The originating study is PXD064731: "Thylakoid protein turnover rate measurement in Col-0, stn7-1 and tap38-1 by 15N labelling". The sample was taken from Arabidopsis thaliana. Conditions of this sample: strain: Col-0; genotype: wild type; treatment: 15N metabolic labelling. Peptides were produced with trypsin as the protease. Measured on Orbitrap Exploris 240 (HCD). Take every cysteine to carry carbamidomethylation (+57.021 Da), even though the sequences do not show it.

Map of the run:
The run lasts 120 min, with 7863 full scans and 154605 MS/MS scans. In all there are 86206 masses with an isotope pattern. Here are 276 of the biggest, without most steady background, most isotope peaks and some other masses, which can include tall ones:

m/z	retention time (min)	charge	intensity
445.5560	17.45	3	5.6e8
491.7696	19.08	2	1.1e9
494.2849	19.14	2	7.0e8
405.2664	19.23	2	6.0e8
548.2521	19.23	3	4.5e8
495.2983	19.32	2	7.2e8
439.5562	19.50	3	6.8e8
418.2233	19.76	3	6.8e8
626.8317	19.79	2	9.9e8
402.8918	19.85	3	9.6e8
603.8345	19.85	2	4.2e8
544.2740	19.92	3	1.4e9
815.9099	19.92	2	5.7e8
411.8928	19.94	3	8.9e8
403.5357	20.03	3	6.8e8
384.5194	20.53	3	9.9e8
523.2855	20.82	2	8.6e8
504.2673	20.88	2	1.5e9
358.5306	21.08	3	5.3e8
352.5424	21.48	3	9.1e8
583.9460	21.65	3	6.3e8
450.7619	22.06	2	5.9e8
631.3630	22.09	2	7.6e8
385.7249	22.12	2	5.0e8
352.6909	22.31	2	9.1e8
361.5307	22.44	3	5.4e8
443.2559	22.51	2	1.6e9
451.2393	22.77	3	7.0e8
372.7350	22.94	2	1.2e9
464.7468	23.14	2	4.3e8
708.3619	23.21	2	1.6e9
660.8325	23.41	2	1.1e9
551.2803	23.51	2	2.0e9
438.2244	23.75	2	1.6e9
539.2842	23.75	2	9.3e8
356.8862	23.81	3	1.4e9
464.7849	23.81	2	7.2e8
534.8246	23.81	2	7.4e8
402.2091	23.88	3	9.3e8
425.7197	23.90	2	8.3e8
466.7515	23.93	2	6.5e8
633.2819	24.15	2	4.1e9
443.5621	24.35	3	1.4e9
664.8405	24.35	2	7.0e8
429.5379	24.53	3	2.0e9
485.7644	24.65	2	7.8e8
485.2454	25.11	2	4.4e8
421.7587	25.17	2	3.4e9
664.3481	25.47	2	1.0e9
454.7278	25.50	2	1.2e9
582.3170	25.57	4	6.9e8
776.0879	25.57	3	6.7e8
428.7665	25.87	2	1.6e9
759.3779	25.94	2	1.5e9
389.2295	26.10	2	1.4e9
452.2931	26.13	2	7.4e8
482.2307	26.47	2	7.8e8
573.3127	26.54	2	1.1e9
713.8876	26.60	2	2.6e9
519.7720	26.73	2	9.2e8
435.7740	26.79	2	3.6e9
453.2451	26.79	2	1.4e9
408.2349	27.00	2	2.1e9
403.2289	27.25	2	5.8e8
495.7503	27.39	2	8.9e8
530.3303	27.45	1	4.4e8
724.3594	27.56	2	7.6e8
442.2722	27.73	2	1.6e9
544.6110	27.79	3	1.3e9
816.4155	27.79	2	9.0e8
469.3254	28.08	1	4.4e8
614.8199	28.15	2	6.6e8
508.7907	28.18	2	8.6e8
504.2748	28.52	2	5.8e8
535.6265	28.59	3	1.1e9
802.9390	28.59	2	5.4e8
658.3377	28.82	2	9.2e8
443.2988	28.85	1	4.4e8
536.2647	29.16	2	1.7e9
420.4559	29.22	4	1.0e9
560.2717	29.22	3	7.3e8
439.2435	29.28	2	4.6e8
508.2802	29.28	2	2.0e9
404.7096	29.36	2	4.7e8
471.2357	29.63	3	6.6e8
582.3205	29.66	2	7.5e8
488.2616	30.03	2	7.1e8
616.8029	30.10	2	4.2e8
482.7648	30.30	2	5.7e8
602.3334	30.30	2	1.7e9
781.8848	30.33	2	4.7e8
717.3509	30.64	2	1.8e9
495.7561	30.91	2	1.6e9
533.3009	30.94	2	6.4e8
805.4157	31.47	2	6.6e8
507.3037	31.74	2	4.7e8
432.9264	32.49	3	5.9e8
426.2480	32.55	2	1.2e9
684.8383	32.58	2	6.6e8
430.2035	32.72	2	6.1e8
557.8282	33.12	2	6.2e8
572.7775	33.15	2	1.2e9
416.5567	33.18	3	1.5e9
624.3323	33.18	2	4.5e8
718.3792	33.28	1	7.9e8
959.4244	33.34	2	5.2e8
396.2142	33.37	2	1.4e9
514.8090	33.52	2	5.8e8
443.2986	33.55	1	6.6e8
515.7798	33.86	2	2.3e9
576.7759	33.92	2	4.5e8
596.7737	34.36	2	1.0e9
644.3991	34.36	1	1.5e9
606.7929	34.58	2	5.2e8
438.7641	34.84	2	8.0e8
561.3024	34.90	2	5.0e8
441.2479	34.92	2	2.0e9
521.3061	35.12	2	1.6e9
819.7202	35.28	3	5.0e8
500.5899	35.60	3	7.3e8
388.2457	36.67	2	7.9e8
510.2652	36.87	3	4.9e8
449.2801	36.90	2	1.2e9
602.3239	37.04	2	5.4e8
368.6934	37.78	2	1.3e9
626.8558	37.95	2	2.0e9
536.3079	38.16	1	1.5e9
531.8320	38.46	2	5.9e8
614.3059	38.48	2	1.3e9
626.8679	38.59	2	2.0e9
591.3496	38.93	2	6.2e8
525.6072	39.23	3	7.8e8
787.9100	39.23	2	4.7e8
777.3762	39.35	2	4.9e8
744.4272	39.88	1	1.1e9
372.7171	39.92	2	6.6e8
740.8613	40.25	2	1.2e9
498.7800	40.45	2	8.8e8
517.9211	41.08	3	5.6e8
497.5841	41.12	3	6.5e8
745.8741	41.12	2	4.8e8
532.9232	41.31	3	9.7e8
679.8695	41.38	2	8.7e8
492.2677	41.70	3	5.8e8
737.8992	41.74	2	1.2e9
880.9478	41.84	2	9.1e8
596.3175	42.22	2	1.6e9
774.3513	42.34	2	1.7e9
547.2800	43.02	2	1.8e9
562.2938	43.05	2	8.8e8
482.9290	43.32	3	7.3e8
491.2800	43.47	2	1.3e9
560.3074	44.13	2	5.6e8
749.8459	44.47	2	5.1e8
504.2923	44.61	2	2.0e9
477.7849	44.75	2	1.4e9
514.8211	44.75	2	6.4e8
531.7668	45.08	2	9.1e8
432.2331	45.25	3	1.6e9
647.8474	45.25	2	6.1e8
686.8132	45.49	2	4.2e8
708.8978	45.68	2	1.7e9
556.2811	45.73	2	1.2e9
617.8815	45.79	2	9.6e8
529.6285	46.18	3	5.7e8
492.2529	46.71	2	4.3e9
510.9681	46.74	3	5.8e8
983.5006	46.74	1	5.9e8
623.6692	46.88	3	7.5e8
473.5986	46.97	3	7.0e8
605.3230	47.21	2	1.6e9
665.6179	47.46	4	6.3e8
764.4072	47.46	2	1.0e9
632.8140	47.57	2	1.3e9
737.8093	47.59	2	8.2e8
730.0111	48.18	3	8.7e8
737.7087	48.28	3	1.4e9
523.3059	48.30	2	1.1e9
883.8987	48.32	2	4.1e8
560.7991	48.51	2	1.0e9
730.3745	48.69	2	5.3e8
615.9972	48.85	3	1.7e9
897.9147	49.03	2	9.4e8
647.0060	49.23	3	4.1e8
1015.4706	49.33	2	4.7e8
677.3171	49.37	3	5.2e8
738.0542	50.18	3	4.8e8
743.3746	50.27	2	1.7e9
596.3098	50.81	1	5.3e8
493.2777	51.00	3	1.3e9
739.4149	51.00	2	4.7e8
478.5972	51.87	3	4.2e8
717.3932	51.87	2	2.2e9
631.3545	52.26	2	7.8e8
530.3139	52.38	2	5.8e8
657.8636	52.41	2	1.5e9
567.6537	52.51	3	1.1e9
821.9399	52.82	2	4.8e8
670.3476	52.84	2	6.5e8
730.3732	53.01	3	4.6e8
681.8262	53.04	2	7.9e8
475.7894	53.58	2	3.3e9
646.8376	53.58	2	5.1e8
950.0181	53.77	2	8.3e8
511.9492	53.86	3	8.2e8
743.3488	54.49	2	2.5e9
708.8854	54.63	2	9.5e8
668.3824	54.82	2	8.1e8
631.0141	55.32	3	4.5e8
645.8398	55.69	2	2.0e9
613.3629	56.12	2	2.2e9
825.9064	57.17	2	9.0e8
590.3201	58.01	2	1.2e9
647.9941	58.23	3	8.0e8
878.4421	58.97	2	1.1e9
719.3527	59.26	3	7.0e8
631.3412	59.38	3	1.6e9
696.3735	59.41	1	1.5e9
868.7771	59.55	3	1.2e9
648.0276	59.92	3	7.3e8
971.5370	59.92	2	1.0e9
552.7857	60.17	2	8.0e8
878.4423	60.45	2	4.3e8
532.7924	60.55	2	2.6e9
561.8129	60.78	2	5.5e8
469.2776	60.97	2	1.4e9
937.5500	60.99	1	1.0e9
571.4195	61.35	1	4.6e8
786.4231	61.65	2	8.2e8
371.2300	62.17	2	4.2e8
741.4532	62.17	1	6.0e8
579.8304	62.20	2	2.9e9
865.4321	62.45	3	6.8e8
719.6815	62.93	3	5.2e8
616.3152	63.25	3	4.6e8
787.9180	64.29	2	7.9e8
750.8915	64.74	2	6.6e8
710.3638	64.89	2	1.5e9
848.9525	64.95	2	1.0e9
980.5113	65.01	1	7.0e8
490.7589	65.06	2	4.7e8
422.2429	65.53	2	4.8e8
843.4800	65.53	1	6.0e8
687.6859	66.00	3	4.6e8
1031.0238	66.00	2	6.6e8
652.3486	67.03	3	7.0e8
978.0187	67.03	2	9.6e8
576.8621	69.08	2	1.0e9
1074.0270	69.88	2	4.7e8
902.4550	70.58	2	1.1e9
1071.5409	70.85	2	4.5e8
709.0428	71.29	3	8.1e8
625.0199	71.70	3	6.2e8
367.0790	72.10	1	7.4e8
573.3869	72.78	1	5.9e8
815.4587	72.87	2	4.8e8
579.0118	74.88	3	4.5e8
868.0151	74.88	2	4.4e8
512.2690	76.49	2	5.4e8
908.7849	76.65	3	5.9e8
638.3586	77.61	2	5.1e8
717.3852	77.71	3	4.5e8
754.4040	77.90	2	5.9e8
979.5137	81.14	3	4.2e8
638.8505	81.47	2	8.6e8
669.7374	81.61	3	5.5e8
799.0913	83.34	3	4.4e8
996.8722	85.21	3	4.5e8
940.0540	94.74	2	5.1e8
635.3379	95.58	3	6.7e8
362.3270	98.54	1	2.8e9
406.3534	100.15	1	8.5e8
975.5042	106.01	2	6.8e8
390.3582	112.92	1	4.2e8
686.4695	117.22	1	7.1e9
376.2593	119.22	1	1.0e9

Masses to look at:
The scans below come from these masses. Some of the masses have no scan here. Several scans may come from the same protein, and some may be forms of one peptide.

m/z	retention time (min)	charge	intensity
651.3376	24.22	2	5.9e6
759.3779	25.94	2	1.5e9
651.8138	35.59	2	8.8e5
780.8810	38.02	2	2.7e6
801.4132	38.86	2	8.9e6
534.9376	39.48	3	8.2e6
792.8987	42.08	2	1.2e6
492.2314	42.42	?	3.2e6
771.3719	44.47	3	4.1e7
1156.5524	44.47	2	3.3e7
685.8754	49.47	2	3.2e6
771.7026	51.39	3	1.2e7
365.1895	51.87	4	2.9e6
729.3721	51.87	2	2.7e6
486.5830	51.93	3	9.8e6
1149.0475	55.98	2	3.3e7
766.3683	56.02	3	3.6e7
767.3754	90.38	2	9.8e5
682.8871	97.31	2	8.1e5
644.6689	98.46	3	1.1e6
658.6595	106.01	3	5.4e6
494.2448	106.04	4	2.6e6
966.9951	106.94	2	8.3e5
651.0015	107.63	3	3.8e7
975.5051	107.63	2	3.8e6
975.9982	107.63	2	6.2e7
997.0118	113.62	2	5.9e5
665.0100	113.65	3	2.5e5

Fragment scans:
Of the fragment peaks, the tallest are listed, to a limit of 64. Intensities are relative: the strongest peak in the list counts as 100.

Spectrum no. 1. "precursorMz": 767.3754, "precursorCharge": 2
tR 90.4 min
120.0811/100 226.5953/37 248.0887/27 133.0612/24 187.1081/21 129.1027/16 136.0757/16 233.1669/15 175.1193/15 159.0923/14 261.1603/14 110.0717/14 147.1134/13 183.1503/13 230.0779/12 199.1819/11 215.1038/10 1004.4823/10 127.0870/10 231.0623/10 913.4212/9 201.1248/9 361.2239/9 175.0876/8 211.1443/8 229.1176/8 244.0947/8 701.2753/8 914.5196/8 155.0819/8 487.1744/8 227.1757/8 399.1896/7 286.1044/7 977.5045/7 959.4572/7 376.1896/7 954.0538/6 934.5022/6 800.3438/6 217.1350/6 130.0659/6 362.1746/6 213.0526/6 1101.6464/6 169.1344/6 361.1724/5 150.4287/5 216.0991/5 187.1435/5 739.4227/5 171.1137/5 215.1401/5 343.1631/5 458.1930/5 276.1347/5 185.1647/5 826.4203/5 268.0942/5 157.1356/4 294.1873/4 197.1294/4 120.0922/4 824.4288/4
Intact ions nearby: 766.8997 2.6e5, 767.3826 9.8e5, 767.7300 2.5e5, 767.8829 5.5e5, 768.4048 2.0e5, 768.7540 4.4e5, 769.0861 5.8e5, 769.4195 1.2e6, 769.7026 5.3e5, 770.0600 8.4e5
Call: DVNEQDVLLFIDN (0.99)
Protein: ATP synthase subunit beta, chloroplastic (atpB, P19366)
Fragment assignments:
120.08	imm F
133.06	y1
187.11	a2
215.10	b2
230.08	y2-H2O
231.06	y2-NH3
248.09	y2
343.16	y3-H2O
361.17	y3
376.19	int(FID)
458.19	b4
701.28	b6
800.34	b7
913.42	b8

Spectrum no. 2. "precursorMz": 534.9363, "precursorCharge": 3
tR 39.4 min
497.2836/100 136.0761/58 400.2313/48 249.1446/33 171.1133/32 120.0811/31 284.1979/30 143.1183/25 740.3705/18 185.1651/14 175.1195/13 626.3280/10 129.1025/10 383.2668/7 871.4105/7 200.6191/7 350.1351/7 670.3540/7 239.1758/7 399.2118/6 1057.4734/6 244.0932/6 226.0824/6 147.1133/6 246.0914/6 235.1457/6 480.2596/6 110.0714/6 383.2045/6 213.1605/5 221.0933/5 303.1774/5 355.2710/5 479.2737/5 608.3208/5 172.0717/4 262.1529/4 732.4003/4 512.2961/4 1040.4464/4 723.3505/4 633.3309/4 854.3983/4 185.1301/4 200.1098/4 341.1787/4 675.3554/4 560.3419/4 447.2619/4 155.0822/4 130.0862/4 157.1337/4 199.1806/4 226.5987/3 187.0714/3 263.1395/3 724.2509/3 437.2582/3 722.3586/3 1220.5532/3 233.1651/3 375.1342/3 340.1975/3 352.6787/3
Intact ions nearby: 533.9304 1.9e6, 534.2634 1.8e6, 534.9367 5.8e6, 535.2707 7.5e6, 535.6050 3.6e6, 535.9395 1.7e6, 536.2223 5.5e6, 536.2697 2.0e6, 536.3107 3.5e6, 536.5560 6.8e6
Call: VALVYGQ[+0.9840]MNEPPGAR (0.95)
Protein: ATP synthase subunit beta, chloroplastic (atpB, P19366)
Fragment assignments:
136.08	imm Y
143.12	a2
155.08	int(PG)
157.13	int(AL-CO)
171.11	b2
175.12	y1
185.13	int(AL)
185.17	int(LV-CO)
187.07	int(GQ[+0.9840])
200.62	y4²⁺
213.16	int(LV)
221.09	int(YG)
226.08	int(NE-H2O)
235.15	int(VY-CO)
244.09	int(NE)
246.09	int(MN)
249.14	y5²⁺
263.14	int(VY)
284.20	b3
303.18	y3
350.14	int(YGQ[+0.9840])
355.27	a4
375.13	int(Q[+0.9840]MN)
383.20	y4-NH3
383.27	b4
400.23	y4
447.26	int(ALVY)
480.26	y5-NH3
497.28	y5
608.32	y6-H2O
626.33	y6
722.36	y7-H2O
723.35	y7-NH3
732.40	b7
740.37	y7
871.41	y8
1040.45	y10-NH3
1057.47	y10

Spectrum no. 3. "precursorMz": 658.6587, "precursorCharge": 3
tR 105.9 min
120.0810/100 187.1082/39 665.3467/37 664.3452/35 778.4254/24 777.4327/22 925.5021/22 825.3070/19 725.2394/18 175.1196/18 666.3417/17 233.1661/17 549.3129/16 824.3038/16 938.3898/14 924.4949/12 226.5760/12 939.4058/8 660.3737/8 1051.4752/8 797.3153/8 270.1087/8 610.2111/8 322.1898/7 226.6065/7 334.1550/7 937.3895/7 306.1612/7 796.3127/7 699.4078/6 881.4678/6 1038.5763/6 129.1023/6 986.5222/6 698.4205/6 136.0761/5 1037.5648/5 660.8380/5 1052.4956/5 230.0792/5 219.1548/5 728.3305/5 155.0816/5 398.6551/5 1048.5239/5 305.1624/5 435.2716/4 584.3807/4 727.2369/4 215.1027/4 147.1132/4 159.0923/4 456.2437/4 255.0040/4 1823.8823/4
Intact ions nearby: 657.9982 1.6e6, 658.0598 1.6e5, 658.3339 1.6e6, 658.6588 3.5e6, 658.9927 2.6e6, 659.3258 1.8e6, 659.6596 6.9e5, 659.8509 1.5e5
Call: DVNEQDVLLFIDNIFR plus an aluminium ion in place of three protons (+23.958 Da), site not determined (0.90)
Protein: ATP synthase subunit beta, chloroplastic (atpB, P19366)
Fragment assignments:
120.08	imm F
175.12	y1
187.11	a2
215.10	b2
230.08	int(DN)
305.16	y2-NH3
322.19	y2
435.27	y3
456.24	int(QDVL)
549.31	y4
610.21	b5
664.35	y5
725.24	b6
777.43	y6
796.31	a7
824.30	b7
924.49	y7
937.39	b8
1037.56	y8
1038.58	y8 13C

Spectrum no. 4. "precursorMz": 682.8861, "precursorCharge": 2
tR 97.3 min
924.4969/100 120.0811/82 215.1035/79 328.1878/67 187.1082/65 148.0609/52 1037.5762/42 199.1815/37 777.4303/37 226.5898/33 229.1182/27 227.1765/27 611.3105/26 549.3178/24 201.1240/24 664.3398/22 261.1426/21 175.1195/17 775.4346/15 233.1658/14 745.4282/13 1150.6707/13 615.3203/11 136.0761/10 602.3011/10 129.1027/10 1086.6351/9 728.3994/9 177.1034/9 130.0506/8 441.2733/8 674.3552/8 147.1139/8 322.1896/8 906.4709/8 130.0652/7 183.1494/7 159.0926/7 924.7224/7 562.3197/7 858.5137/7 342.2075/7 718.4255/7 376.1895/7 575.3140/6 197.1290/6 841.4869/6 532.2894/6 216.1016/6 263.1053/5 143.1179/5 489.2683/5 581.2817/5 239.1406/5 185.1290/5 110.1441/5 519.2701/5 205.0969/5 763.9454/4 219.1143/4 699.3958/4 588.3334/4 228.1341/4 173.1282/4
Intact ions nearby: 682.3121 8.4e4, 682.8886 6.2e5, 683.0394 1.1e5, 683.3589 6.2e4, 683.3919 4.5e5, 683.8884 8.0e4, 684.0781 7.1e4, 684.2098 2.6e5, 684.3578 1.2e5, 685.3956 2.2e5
Against scan 3, this peptide measures about 609.20 Da lighter. Recurring here: scan 3's b2, y1, y2, y4, y5, y6, y7 and y8. Moved by the same mass: that scan's b8 to 328.19 (b3 here).
Call: DVLLFIDNIFR (0.99)
Protein: ATP synthase subunit beta, chloroplastic (atpB, P19366) (or a close relative)
Fragment assignments:
120.08	imm F
175.12	y1
187.11	a2
199.18	int(LL-CO)
201.12	int(ID-CO)
215.10	b2
227.18	int(LL)
228.13	int(NI)
229.12	int(ID)
322.19	y2
328.19	b3
376.19	int(FID)
441.27	b4
532.29	y4-NH3
549.32	y4
588.33	b5
664.34	y5
777.43	y6
924.50	y7
1037.58	y8
1150.67	y9

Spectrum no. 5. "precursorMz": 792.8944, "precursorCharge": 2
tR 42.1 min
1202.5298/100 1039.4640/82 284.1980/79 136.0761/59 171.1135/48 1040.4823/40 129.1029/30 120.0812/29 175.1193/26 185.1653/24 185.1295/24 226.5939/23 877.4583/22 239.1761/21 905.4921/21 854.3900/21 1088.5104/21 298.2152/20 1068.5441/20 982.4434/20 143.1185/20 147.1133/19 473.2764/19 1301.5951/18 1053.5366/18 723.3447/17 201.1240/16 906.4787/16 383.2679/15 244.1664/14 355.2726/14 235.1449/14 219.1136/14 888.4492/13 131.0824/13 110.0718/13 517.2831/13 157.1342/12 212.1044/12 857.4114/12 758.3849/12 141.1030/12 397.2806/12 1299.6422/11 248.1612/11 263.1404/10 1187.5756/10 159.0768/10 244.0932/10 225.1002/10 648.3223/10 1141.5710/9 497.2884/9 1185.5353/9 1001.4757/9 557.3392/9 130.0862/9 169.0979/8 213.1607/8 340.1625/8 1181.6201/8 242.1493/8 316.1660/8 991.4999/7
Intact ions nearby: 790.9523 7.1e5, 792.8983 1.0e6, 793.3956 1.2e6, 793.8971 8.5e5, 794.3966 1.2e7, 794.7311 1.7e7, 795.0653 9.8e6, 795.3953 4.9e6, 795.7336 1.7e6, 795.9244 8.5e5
Compared with scan 2, the neutral mass is about 18.01 Da lighter. Shared peaks include that scan's b2, b3, b4, y1 and y5. Moved by the same mass: that scan's y10 to 1039.46.
Call: VALVYGQMN[-17.0265]EPPGAR (0.70)
Protein: ATP synthase subunit beta, chloroplastic (atpB, P19366), if the peptide is right
Fragment assignments:
136.08	imm Y
143.12	a2
157.13	int(AL-CO)
171.11	b2
175.12	y1
185.13	int(AL)
185.17	int(LV-CO)
213.16	int(LV)
235.14	int(VY-CO)
263.14	int(VY)
284.20	b3
355.27	a4
383.27	b4
497.29	y5
723.34	y7
854.39	y8
982.44	y9
1039.46	y10
1088.51	b10
1202.53	y11
1301.60	y12

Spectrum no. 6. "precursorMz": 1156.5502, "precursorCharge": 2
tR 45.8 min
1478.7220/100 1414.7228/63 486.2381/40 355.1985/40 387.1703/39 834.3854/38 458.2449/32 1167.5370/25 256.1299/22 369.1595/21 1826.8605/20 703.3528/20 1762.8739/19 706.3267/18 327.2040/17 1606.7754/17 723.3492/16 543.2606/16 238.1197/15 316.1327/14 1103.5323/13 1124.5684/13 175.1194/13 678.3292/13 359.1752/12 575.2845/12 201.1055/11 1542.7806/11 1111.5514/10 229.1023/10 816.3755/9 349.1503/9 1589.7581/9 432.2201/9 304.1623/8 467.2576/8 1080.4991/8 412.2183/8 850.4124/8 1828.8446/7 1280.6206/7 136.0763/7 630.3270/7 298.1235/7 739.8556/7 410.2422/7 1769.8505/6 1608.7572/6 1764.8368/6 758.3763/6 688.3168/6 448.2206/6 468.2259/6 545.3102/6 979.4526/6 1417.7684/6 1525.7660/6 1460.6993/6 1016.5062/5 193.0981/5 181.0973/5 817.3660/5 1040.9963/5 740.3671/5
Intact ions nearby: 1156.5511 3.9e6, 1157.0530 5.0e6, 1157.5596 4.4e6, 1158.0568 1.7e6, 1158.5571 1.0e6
Call: MPSAVGYQPTLSTEM[+15.9949]GTLQER (0.99)
Protein: ATP synthase subunit beta, chloroplastic (atpB, P19366)
Fragment assignments:
136.08	imm Y
175.12	y1
201.11	a2
229.10	b2
238.12	int(PSA-H2O)
256.13	int(PSA)
298.12	b3-H2O
304.16	y2
316.13	b3
349.15	int(GYQ)
355.20	int(PSAV)
359.18	a4
369.16	b4-H2O
387.17	b4
412.22	int(PSAVG)
432.22	y3
448.22	int(VGYQ)
458.24	a5
468.23	b5-H2O
486.24	b5
543.26	b6
545.31	y4
575.28	int(PSAVGY)
678.33	a7
688.32	b7-H2O
706.33	b7
739.86	y13²⁺
816.38	b8-H2O
817.37	b8-NH3
834.39	b8
850.41	y7
979.45	y8
1016.51	y9-CH4SO
1080.50	y9
1103.53	y10-CH4SO
1167.54	y10
1280.62	y11
1414.72	y13-CH4SO
1460.70	y13-H2O
1478.72	y13
1542.78	y14-CH4SO
1589.76	y14-NH3
1606.78	y14
1762.87	y16-CH4SO
1769.85	y15
1826.86	y16

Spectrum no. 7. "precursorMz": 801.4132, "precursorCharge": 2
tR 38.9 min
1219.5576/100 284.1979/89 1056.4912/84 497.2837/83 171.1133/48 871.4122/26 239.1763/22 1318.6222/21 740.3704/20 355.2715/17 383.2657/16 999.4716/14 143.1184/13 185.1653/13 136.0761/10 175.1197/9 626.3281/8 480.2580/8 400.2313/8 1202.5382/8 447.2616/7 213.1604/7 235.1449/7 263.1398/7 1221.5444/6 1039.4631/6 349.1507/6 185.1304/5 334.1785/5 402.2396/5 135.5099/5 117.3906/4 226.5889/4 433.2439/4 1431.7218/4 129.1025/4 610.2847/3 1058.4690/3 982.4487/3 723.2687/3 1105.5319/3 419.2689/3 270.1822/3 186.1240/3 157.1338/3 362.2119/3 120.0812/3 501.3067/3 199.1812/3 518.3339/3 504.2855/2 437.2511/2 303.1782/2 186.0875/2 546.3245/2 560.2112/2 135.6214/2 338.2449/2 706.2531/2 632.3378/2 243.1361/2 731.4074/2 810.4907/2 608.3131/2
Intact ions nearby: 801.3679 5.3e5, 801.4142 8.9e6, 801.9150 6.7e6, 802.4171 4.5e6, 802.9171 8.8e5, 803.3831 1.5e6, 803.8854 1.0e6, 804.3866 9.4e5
Compared with scan 2, this peptide measures about 0.98 Da lighter. The peaks in common include that scan's b4, y1, y3, y4, y5, y6, y7 and y8. Shifted by that mass: that scan's y10 to 1056.49.
Call: VALVYGQMNEPPGAR (0.99)
Protein: ATP synthase subunit beta, chloroplastic (atpB, P19366)
Fragment assignments:
136.08	imm Y
143.12	a2
157.13	int(AL-CO)
171.11	b2
175.12	y1
185.13	int(AL)
185.17	int(LV-CO)
186.09	int(GQ)
213.16	int(LV)
235.14	int(VY-CO)
263.14	int(VY)
284.20	b3
303.18	y3
349.15	int(YGQ)
355.27	a4
383.27	b4
400.23	y4
433.24	int(LVYG)
447.26	int(ALVY)
480.26	y5-NH3
497.28	y5
518.33	a5
546.32	b5
608.31	y6-H2O
610.28	y11²⁺
626.33	y6
731.41	b7
740.37	y7
871.41	y8
982.45	y9-NH3
999.47	y9
1039.46	y10-NH3
1056.49	y10
1105.53	b10
1202.54	y11-NH3
1219.56	y11
1318.62	y12
1431.72	y13

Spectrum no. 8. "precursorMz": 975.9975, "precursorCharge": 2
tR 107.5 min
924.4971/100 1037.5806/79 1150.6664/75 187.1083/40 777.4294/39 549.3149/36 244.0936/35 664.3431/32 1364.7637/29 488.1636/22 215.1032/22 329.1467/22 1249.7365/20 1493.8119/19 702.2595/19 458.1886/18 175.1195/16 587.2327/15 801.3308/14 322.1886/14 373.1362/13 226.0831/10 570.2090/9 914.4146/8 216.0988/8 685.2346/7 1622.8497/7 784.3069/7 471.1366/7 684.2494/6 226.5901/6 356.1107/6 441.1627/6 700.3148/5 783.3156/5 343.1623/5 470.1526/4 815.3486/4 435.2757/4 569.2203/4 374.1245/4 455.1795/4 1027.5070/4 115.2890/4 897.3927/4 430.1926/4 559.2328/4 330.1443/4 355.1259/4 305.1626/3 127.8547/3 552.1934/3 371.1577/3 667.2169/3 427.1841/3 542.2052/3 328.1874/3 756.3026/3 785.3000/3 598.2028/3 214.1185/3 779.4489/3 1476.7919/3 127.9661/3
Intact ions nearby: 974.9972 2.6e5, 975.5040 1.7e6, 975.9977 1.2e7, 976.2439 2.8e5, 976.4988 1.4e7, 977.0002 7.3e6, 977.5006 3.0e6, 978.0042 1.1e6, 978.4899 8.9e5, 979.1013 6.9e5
Relative to scan 3, the neutral mass is about 22.97 Da lighter. Recurring here: that scan's y1, y2, y3, y4, y5, y6, y7 and y8. Moved by the same mass: that scan's b5 to 587.23, b6 to 702.26, b7 to 801.33, b8 to 914.41.
Call: DVNEQ[+0.9840]DVLLFIDNIFR (0.99)
Protein: ATP synthase subunit beta, chloroplastic (atpB, P19366)
Fragment assignments:
175.12	y1
187.11	a2
214.12	int(VN)
215.10	b2
216.10	int(NE-CO)
226.08	int(NE-H2O)
244.09	int(NE)
305.16	y2-NH3
322.19	y2
328.19	int(DVL)
329.15	b3
343.16	int(VNE)
355.13	int(NEQ[+0.9840]-H2O)
373.14	int(NEQ[+0.9840])
430.19	a4
435.28	y3
441.16	b4-NH3
458.19	b4
488.16	int(NEQ[+0.9840]D)
549.31	y4
569.22	b5-H2O
570.21	b5-NH3
587.23	b5
664.34	y5
684.25	b6-H2O
685.23	b6-NH3
702.26	b6
777.43	y6
783.32	b7-H2O
784.31	b7-NH3
801.33	b7
897.39	b8-NH3
914.41	b8
924.50	y7
1027.51	b9
1037.58	y8
1150.67	y9
1249.74	y10
1364.76	y11
1476.79	y12-NH3
1493.81	y12
1622.85	y13

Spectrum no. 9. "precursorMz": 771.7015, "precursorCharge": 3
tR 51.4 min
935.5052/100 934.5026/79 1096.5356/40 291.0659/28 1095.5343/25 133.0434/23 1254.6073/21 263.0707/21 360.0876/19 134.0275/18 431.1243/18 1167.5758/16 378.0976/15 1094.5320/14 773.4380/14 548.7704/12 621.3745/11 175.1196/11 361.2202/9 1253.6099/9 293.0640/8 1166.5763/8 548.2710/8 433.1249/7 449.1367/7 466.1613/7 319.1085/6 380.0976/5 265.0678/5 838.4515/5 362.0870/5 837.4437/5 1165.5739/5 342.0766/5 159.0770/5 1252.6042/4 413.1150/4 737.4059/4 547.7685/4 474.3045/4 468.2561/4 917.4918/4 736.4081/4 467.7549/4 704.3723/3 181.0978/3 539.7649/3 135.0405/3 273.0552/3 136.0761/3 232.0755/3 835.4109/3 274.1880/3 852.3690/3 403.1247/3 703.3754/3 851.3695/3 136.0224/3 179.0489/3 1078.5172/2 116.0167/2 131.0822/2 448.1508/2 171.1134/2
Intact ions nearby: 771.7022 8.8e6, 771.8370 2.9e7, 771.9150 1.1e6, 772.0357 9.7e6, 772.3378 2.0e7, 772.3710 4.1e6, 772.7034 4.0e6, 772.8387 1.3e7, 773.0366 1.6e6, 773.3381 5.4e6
Call: unknown

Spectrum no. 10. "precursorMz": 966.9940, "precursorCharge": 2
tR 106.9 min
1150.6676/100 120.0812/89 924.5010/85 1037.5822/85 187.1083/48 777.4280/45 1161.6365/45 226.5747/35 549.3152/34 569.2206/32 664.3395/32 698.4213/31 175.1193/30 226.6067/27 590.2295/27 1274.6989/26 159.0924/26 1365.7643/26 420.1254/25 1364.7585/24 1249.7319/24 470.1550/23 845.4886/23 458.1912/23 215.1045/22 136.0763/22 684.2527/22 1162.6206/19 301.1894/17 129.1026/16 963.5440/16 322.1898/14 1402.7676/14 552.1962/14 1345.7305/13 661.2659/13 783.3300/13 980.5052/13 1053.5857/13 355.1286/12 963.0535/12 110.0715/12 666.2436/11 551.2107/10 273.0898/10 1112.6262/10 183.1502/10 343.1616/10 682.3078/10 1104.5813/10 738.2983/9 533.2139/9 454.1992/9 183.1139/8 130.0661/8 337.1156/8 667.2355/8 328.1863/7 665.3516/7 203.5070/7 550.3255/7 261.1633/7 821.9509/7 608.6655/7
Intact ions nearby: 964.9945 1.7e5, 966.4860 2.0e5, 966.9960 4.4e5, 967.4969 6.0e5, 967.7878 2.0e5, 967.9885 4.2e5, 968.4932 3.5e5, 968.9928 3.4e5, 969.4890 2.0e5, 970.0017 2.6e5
Relative to scan 8, this peptide measures about 18.01 Da lighter. Recurring here: that scan's y4, y5, y6, y7, y8, y9, y10 and y11. Moved by the same mass: scan 8's b5 to 569.22, b6 to 684.25, b7 to 783.33.
Call: DVNEQ[-17.0265]DVLLFIDNIFR (0.70)
Protein: ATP synthase subunit beta, chloroplastic (atpB, P19366), if the peptide is right
Fragment assignments:
120.08	imm F
175.12	y1
187.11	a2
215.10	b2
261.16	int(LF)
322.19	y2
328.19	int(DVL)
337.12	int(NEQ[-17.0265]-H2O)
343.16	int(VNE)
355.13	int(NEQ[-17.0265])
458.19	b4
470.16	int(NEQ[-17.0265]D)
549.32	y4
551.21	b5-H2O
552.20	b5-NH3
569.22	b5
664.34	y5
666.24	b6-H2O
684.25	b6
777.43	y6
783.33	b7
924.50	y7
1037.58	y8
1150.67	y9
1249.73	y10
1364.76	y11
1365.76	y11 13C

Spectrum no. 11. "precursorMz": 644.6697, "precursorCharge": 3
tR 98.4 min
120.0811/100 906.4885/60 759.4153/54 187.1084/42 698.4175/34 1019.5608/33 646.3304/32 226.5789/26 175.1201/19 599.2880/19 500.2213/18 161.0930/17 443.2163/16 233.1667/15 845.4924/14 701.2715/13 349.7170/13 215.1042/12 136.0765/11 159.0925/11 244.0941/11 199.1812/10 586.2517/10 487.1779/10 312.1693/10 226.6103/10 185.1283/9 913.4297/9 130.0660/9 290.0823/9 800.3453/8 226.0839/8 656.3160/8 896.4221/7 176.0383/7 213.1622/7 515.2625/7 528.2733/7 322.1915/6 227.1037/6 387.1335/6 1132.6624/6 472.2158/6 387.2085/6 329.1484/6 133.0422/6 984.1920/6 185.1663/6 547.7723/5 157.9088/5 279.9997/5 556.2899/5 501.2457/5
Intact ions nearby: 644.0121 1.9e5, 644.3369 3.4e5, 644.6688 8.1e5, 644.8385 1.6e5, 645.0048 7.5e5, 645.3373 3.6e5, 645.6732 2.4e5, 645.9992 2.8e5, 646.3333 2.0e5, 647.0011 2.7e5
Compared with scan 8, the neutral mass is about 18.99 Da lighter. Shared peaks include scan 8's b2, b3, y1 and y2.
Call: DVNEQDVLLFID[-18.0106]NIFR (0.85)
Protein: ATP synthase subunit beta, chloroplastic (atpB, P19366)
Fragment assignments:
120.08	imm F
175.12	y1
185.17	int(VL-CO)
187.11	a2
213.16	int(VL)
215.10	b2
226.08	int(NE-H2O)
244.09	int(NE)
322.19	y2
329.15	b3
487.18	int(NEQD)
586.25	b5
646.33	y5
701.27	b6
759.42	y6
800.35	b7
906.49	y7
913.43	b8
1019.56	y8
1132.66	y9

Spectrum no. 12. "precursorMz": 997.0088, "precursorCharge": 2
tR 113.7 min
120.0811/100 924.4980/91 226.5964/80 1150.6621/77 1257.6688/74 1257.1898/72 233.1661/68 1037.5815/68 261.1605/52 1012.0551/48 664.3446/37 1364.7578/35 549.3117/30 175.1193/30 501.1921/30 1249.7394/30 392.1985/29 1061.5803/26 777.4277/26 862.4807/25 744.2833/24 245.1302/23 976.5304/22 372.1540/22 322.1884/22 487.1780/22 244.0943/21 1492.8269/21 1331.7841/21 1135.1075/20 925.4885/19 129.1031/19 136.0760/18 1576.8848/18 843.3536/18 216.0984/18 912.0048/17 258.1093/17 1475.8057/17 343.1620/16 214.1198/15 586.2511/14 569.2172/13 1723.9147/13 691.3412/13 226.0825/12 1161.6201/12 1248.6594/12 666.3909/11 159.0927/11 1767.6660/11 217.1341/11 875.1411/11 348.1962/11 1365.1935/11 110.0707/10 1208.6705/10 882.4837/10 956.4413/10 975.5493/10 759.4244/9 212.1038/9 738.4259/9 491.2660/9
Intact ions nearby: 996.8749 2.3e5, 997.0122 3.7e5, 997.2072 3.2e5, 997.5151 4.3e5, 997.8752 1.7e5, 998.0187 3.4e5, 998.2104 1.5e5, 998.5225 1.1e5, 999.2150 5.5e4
Relative to scan 3, this peptide measures about 19.05 Da heavier. Recurring here: that scan's y1, y2, y4, y5, y6, y7 and y8. Shifted by that mass: scan 3's b6 to 744.28, b7 to 843.35, b8 to 956.44.
Call: [+43.0058]-DVNEQDVLLFIDNIFR (0.85)
Protein: ATP synthase subunit beta, chloroplastic (atpB, P19366)
Fragment assignments:
120.08	imm F
175.12	y1
214.12	int(VN)
216.10	int(NE-CO)
226.08	int(NE-H2O)
233.17	int(LF-CO)
244.09	int(NE)
258.11	b2
261.16	int(LF)
322.19	y2
343.16	int(VNE)
372.15	b3
487.18	int(NEQD)
501.19	b4
549.31	y4
664.34	y5
744.28	b6
759.42	y6-H2O
777.43	y6
843.35	b7
924.50	y7
956.44	b8
1037.58	y8
1150.66	y9
1249.74	y10
1364.76	y11
1475.81	y12-NH3
1492.83	y12

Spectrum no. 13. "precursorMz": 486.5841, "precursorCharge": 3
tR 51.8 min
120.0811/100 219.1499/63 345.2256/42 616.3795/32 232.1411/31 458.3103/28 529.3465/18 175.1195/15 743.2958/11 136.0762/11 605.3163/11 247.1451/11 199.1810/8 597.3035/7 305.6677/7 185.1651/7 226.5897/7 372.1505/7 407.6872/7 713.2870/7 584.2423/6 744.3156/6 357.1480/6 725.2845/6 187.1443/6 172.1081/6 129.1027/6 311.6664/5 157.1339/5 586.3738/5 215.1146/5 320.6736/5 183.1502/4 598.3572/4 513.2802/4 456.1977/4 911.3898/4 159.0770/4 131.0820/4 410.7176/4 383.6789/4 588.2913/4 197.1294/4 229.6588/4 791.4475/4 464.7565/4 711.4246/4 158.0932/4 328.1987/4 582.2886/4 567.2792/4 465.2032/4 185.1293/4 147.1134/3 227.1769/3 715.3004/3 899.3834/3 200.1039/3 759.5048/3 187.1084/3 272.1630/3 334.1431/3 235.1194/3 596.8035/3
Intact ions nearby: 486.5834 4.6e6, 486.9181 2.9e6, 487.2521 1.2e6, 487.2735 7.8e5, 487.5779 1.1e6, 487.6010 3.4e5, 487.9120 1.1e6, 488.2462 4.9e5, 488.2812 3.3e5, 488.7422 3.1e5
Call: FVQAGSEVSALLGR, carrying an aluminium ion in place of three protons (+23.958 Da) at an undetermined site (0.90)
Protein: ATP synthase subunit beta, chloroplastic (atpB, P19366)
Fragment assignments:
120.08	imm F
131.08	int(SA-CO)
157.13	int(AL-CO)
158.09	y1-NH3
159.08	int(SA)
172.11	int(QA-CO)
175.12	y1
185.13	int(AL)
187.11	int(VS)
199.18	int(LL-CO)
200.10	int(QA)
215.11	y2-NH3
219.15	a2
227.18	int(LL)
229.66	y4²⁺
232.14	y2
247.15	b2
272.16	int(SAL)
328.20	y3-NH3
345.23	y3
458.31	y4
529.35	y5
597.30	y12-H2O²⁺
616.38	y6
715.30	a7
725.28	b7-H2O
743.30	b7
911.39	b9-H2O

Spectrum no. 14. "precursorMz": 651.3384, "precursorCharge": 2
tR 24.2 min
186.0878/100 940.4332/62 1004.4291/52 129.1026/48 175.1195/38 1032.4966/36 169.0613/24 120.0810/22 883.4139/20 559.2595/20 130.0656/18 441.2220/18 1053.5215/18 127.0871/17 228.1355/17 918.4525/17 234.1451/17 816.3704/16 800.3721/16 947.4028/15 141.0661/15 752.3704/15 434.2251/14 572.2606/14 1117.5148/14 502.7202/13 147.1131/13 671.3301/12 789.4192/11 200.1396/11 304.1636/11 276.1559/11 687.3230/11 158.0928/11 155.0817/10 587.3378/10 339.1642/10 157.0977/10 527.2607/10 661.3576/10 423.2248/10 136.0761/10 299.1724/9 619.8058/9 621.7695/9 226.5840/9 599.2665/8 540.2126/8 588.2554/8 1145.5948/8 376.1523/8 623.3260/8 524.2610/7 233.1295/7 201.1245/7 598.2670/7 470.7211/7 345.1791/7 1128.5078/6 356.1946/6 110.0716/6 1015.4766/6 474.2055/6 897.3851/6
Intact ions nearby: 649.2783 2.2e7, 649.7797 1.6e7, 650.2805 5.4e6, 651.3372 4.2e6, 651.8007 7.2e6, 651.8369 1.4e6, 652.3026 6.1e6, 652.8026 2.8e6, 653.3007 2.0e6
Call: GVINEQNLAESK (0.50); else GVINEQNIAESK (0.50)
Protein: ATP synthase subunit beta, chloroplastic (atpB, P19366)
Fragment assignments for the first candidate:
129.10	a2
147.11	y1
157.10	b2
234.15	y2
299.17	int(NLA)
345.18	y3-H2O
356.19	int(QNL)
434.23	y4
661.36	y6
789.42	y7
918.45	y8
1015.48	y9-NH3
1032.50	y9

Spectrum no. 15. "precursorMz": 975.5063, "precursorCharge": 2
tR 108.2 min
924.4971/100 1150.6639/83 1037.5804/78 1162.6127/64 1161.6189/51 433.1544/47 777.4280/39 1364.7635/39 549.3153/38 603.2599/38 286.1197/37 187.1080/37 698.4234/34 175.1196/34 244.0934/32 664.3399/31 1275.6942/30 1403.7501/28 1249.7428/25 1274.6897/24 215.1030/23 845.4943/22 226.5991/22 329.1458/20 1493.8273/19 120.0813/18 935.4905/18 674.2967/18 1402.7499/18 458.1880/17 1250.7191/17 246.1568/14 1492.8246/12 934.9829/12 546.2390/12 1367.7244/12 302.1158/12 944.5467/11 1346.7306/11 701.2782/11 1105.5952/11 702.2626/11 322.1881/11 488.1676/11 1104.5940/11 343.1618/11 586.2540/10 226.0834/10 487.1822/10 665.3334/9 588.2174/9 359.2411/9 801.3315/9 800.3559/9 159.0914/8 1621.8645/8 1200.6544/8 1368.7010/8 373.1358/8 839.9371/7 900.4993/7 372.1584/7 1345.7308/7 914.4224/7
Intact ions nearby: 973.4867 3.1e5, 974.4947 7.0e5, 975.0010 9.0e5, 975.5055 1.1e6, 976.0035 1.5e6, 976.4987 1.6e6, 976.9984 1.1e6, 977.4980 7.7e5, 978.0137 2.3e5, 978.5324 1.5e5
Compared with scan 8, this peptide measures about 0.98 Da lighter. Shared peaks include that scan's y4, y5, y6, y7, y8, y9, y10 and y11. Shifted by that mass: scan 8's b5 to 586.25, b6 to 701.28, y12 to 1492.82, y13 to 1621.86.
Call: DVNEQDVLLFIDNIFR (0.99)
Protein: ATP synthase subunit beta, chloroplastic (atpB, P19366)
Fragment assignments:
120.08	imm F
175.12	y1
187.11	a2
215.10	b2
226.08	int(NE-H2O)
244.09	int(NE)
322.19	y2
329.15	b3
343.16	int(VNE)
373.14	int(EQD)
458.19	b4
487.18	int(NEQD)
549.32	y4
586.25	b5
664.34	y5
701.28	b6
777.43	y6
924.50	y7
1037.58	y8
1150.66	y9
1249.74	y10
1364.76	y11
1492.82	y12
1493.83	y12 13C
1621.86	y13

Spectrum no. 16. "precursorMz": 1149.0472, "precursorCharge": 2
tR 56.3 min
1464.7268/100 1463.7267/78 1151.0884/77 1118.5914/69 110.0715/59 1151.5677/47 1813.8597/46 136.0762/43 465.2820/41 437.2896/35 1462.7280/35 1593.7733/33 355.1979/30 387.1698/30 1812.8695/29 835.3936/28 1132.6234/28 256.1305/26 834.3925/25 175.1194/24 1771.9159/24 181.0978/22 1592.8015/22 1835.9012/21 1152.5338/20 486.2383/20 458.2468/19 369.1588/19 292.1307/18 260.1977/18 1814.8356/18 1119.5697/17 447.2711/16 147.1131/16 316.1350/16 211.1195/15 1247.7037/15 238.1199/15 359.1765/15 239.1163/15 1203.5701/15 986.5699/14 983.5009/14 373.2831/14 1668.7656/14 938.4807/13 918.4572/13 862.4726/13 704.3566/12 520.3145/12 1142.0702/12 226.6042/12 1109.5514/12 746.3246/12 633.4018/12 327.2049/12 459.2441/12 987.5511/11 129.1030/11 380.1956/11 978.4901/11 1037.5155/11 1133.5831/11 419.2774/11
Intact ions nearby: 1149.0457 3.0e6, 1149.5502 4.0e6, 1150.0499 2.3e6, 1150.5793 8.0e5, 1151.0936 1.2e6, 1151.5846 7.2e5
Against scan 6, this peptide measures about 15.01 Da lighter. The peaks in common include that scan's b3, b4, b5, b8 and y1. Moved by the same mass: scan 6's y7 to 835.39, y10 to 1152.53, y13 to 1463.73.
Call: MPSAVGYQPTLSTEMGTLQ[+0.9840]ER (0.85)
Protein: ATP synthase subunit beta, chloroplastic (atpB, P19366)
Fragment assignments:
136.08	imm Y
175.12	y1
238.12	int(PSA-H2O)
256.13	int(PSA)
316.14	b3
355.20	int(PSAV)
359.18	a4
369.16	b4-H2O
387.17	b4
458.25	a5
486.24	b5
704.36	y6
834.39	b8
835.39	y7
1152.53	y10
1463.73	y13
1464.73	y13 13C

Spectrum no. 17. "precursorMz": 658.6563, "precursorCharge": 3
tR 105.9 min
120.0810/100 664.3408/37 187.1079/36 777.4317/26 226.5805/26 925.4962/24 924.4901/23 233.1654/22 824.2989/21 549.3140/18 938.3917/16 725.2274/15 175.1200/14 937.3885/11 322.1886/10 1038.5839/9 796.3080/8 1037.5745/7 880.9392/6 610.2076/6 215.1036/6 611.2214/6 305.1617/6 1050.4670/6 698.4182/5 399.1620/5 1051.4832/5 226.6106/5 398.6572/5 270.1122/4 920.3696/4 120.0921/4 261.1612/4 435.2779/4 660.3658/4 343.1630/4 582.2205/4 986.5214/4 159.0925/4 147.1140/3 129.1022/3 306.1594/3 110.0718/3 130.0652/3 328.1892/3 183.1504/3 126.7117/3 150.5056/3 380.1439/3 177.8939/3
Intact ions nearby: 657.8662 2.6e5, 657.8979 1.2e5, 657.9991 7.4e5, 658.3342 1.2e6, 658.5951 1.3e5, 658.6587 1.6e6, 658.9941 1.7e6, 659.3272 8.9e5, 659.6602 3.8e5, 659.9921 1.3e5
Same precursor as scan 3 and at about the same time. The peaks in common include scan 3's y1, y2, y3, y4, y5, y6, y7 and y8.
Call: DVNEQDVLLFIDNIFR, carrying an aluminium ion in place of three protons (+23.958 Da) at an undetermined site (0.90)
Protein: ATP synthase subunit beta, chloroplastic (atpB, P19366)
Fragment assignments:
120.08	imm F
175.12	y1
187.11	a2
215.10	b2
233.17	int(LF-CO)
261.16	int(LF)
305.16	y2-NH3
322.19	y2
328.19	int(DVL)
343.16	int(QDV)
435.28	y3
549.31	y4
610.21	b5
664.34	y5
725.23	b6
777.43	y6
796.31	a7
824.30	b7
920.37	b8-NH3
924.49	y7
925.50	y7 13C
937.39	b8
1037.57	y8
1050.47	b9

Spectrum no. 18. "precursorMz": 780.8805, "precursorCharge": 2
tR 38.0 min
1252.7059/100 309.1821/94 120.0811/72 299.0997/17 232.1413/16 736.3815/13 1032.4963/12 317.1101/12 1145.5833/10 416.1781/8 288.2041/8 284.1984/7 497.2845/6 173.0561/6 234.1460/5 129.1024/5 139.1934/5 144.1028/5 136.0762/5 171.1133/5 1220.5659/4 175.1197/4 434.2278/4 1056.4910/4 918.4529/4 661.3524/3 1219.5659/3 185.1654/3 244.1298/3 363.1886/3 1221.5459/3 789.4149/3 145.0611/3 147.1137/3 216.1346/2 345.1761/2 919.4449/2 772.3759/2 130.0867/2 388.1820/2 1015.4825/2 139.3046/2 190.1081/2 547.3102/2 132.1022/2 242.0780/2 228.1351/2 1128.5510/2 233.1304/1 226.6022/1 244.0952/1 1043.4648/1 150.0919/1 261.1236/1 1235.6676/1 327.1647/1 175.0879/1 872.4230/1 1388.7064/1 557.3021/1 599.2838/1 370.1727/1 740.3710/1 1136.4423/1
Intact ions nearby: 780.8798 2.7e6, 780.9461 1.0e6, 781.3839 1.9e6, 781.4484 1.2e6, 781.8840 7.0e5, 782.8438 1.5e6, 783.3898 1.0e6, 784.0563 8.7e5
Call: [+43.0058]-ESGVINEQNLAESK (0.45); else [+43.0058]-ESGVINEQNIAESK (0.45)
Protein: ATP synthase subunit beta, chloroplastic (atpB, P19366)
Fragment assignments for the first candidate:
129.10	y1-H2O
130.09	y1-NH3
145.06	a1
147.11	y1
173.06	b1
216.13	y2-H2O
234.15	y2
242.08	b2-H2O
244.13	int(SGV)
299.10	b3-H2O
317.11	b3
345.18	y3-H2O
363.19	y3
388.18	a4
416.18	b4
434.23	y4
547.31	y5
661.35	y6
772.38	prec-NH3²⁺
789.41	y7
918.45	y8
1015.48	y9-NH3
1032.50	y9
1128.55	y10-NH3
1145.58	y10
1388.71	y13

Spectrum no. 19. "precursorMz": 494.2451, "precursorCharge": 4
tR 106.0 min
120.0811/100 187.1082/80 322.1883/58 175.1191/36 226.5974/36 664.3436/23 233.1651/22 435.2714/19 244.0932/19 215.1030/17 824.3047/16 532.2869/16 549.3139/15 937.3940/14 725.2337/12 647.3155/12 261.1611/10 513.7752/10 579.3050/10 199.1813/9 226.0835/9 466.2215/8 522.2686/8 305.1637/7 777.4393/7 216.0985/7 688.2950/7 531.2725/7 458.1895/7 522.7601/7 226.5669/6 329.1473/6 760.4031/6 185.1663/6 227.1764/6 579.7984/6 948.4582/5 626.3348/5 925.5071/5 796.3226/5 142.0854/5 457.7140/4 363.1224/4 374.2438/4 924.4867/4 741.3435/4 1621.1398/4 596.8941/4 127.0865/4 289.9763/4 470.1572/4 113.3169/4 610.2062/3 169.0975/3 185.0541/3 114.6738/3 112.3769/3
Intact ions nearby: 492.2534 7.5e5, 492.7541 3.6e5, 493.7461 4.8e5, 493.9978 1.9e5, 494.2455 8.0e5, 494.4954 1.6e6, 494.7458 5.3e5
Same neutral mass as scan 3, at another charge and at about the same time. A modification may sit on another residue here, which would move the fragments between the two sites. Shared peaks include scan 3's b8, y1, y2, y3, y4, y5, y6 and y7.
Call: DVNEQDVLLFIDNIFR, carrying an aluminium ion in place of three protons (+23.958 Da) at an undetermined site (0.90)
Protein: ATP synthase subunit beta, chloroplastic (atpB, P19366)
Fragment assignments:
120.08	imm F
175.12	y1
187.11	a2
199.18	int(LL-CO)
215.10	b2
216.10	int(NE-CO)
226.08	int(NE-H2O)
227.18	int(LL)
233.17	int(LF-CO)
244.09	int(NE)
261.16	int(LF)
305.16	y2-NH3
322.19	y2
329.15	b3
374.24	int(LLF)
435.27	y3
458.19	b4
532.29	y4-NH3
549.31	y4
647.32	y5-NH3
664.34	y5
725.23	b6
760.40	y6-NH3
777.44	y6
824.30	b7
924.49	y7
937.39	b8

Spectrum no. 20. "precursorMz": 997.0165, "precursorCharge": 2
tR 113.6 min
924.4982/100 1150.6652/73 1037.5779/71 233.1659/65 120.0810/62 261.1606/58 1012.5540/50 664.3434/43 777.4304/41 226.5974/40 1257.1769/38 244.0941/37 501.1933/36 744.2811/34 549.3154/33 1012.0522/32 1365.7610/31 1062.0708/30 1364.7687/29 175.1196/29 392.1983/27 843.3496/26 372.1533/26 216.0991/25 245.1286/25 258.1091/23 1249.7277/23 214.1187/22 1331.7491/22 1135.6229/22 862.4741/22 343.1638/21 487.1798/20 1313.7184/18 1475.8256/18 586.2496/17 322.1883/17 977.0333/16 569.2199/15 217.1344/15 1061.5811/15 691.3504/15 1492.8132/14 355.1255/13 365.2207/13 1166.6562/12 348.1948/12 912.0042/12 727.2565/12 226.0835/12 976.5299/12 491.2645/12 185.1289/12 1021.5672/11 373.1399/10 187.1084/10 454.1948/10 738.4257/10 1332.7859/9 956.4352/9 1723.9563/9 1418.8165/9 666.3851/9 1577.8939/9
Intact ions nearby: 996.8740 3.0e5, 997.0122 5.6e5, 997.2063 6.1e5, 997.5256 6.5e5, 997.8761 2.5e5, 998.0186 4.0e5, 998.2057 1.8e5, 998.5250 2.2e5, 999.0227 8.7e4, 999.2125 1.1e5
The same precursor as scan 12 and at about the same time. Shared peaks include that scan's y5, y6, y7, y8, y9, y10, y11 and y12.
Call: [+43.0058]-DVNEQDVLLFIDNIFR (0.70)
Protein: ATP synthase subunit beta, chloroplastic (atpB, P19366), if the peptide is right
Fragment assignments:
120.08	imm F
175.12	y1
214.12	int(VN)
216.10	int(NE-CO)
226.08	int(NE-H2O)
233.17	int(LF-CO)
244.09	int(NE)
258.11	b2
261.16	int(LF)
322.19	y2
343.16	int(VNE)
355.13	b3-NH3
372.15	b3
487.18	int(NEQD)
501.19	b4
549.32	y4
664.34	y5
727.26	b6-NH3
744.28	b6
777.43	y6
843.35	b7
924.50	y7
956.44	b8
1037.58	y8
1150.67	y9
1249.73	y10
1364.77	y11
1365.76	y11 13C
1492.81	y12

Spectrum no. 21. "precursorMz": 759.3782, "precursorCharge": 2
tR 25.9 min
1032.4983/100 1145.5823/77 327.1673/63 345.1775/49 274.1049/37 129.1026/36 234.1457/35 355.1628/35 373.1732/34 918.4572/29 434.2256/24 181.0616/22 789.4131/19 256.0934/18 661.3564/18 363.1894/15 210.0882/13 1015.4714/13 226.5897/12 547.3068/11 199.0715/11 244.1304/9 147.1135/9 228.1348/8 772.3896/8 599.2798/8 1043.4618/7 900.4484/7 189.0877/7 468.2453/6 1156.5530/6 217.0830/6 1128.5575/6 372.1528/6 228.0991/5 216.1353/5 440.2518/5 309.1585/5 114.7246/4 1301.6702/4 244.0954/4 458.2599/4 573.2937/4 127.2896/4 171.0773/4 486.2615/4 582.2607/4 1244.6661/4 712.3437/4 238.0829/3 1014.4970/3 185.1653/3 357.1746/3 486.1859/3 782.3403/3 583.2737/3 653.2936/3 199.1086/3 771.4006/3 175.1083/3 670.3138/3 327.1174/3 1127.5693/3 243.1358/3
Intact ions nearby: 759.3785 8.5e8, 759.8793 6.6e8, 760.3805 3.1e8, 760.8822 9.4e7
Call: ESGVINEQNLAESK (0.50); else ESGVINEQNIAESK (0.50)
Protein: ATP synthase subunit beta, chloroplastic (atpB, P19366)
Fragment assignments for the first candidate:
129.10	y1-H2O
147.11	y1
189.09	a2
199.07	b2-H2O
216.14	y2-H2O
217.08	b2
228.13	int(IN)
234.15	y2
244.10	int(NE)
244.13	int(SGV)
256.09	b3-H2O
274.10	b3
345.18	y3-H2O
355.16	b4-H2O
363.19	y3
372.15	int(NEQ)
373.17	b4
434.23	y4
458.26	a5
468.25	b5-H2O
486.26	b5
547.31	y5
573.29	y10²⁺
583.27	b6-NH3
661.36	y6
771.40	y7-H2O
772.39	y7-NH3
789.41	y7
900.45	y8-H2O
918.46	y8
1014.50	y9-H2O
1015.47	y9-NH3
1032.50	y9
1127.57	y10-H2O
1128.56	y10-NH3
1145.58	y10
1301.67	y12

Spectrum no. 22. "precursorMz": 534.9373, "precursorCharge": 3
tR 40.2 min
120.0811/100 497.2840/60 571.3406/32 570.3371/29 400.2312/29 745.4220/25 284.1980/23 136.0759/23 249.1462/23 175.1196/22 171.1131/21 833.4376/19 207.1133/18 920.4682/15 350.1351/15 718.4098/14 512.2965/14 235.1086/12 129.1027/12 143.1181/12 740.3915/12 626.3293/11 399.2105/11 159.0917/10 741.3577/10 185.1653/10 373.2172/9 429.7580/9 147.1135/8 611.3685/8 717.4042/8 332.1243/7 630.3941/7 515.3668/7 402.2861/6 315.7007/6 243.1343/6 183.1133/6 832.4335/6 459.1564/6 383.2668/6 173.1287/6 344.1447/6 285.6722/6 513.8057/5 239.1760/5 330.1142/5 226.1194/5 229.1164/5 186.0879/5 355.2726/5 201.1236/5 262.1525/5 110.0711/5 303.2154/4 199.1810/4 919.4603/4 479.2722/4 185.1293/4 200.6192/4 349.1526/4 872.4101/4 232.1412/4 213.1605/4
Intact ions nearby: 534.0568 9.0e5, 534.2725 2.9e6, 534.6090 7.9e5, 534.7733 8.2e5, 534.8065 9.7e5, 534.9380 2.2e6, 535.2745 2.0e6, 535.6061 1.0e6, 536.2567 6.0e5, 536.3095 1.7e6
Same precursor as scan 2. A modification may sit on another residue here, which would move the fragments between the two sites. Recurring here: scan 2's b3, b4, y1, y4, y4²⁺, y5, y5²⁺ and y6.
Call: VALVYGQMN[+0.9840]EPPGAR (0.95)
Protein: ATP synthase subunit beta, chloroplastic (atpB, P19366)
Fragment assignments:
136.08	imm Y
143.12	a2
171.11	b2
175.12	y1
200.62	y4²⁺
226.12	int(PGA)
249.15	y5²⁺
284.20	b3
349.15	int(YGQ)
355.27	a4
383.27	b4
400.23	y4
497.28	y5
626.33	y6
741.36	y7

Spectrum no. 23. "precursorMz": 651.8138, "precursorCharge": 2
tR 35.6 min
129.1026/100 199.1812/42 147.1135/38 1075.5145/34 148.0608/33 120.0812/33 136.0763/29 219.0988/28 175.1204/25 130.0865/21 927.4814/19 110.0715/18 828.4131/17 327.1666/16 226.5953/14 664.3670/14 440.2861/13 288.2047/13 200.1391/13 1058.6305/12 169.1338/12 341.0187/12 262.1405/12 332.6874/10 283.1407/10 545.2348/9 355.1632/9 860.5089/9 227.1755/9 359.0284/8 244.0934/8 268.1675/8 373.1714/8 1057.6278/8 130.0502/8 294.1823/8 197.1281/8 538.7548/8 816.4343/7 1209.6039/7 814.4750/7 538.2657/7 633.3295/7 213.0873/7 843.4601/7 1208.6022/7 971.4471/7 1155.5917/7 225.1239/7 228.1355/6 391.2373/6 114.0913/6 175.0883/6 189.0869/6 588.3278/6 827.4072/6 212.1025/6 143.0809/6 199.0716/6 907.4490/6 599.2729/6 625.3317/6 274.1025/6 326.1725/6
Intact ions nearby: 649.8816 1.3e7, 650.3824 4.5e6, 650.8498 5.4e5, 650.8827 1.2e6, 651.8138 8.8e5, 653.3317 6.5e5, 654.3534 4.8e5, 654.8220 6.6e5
Call: ESGVINEQNLAE (0.40); else ESGVINEQNIAE (0.40)
Protein: ATP synthase subunit beta, chloroplastic (atpB, P19366)
Fragment assignments for the first candidate:
130.05	y1-H2O
148.06	y1
189.09	a2
199.07	b2-H2O
219.10	y2
274.10	b3
355.16	b4-H2O
373.17	b4
971.45	b9

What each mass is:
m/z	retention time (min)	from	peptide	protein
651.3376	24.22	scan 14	GVINEQNLAESK (I or L uncertain)	atpB
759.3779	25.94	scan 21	ESGVINEQNLAESK (I or L uncertain)	atpB
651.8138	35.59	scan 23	ESGVINEQNLAE (I or L uncertain)	atpB
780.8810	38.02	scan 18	[+43.0058]-ESGVINEQNLAESK (I or L uncertain)	atpB
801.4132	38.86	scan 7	VALVYGQMNEPPGAR	atpB
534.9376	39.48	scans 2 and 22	VALVYGQMN[+0.9840]EPPGAR	atpB
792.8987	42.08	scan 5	VALVYGQMN[-17.0265]EPPGAR (uncertain)	atpB, if the peptide is right
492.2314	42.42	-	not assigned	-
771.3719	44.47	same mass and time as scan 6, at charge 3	MPSAVGYQPTLSTEM[+15.9949]GTLQER	atpB
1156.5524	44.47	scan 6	MPSAVGYQPTLSTEM[+15.9949]GTLQER	atpB
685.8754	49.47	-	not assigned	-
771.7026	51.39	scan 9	not assigned	-
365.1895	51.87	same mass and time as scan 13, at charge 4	FVQAGSEVSALLGR with an aluminium ion in place of three protons (+23.958 Da); the site is not settled	atpB
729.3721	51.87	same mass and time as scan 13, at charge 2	FVQAGSEVSALLGR, carrying an aluminium ion in place of three protons (+23.958 Da) at an undetermined site	atpB
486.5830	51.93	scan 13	FVQAGSEVSALLGR with an aluminium ion in place of three protons (+23.958 Da); the site is not settled	atpB
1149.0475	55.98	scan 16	MPSAVGYQPTLSTEMGTLQ[+0.9840]ER	atpB
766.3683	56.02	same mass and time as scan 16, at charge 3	MPSAVGYQPTLSTEMGTLQ[+0.9840]ER	atpB
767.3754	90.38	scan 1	DVNEQDVLLFIDN	atpB
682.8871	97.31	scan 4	DVLLFIDNIFR	atpB (or a close relative)
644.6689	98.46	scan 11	DVNEQDVLLFID[-18.0106]NIFR	atpB
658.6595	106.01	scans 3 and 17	DVNEQDVLLFIDNIFR plus an aluminium ion in place of three protons (+23.958 Da), site not determined	atpB
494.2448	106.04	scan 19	DVNEQDVLLFIDNIFR, carrying an aluminium ion in place of three protons (+23.958 Da) at an undetermined site	atpB
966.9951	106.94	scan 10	DVNEQ[-17.0265]DVLLFIDNIFR (uncertain)	atpB, if the peptide is right
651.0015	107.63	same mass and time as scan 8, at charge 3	DVNEQ[+0.9840]DVLLFIDNIFR	atpB
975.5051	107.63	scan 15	DVNEQDVLLFIDNIFR	atpB
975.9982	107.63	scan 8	DVNEQ[+0.9840]DVLLFIDNIFR	atpB
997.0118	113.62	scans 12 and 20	[+43.0058]-DVNEQDVLLFIDNIFR	atpB
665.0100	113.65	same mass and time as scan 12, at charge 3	[+43.0058]-DVNEQDVLLFIDNIFR	atpB

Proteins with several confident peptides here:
- Scans 1, 2, 3, 4, 6, 7, 8, 11, 12, 13, 14, 15, 16, 17, 18, 19, 21, 22 and 23: 9 peptides of ATP synthase subunit beta, chloroplastic (atpB, P19366). These scans cover residues 218-246 and 262-312 of its 498 residues. 1 of the peptides could also come from a close relative. Scans 5, 10 and 20 may belong here too.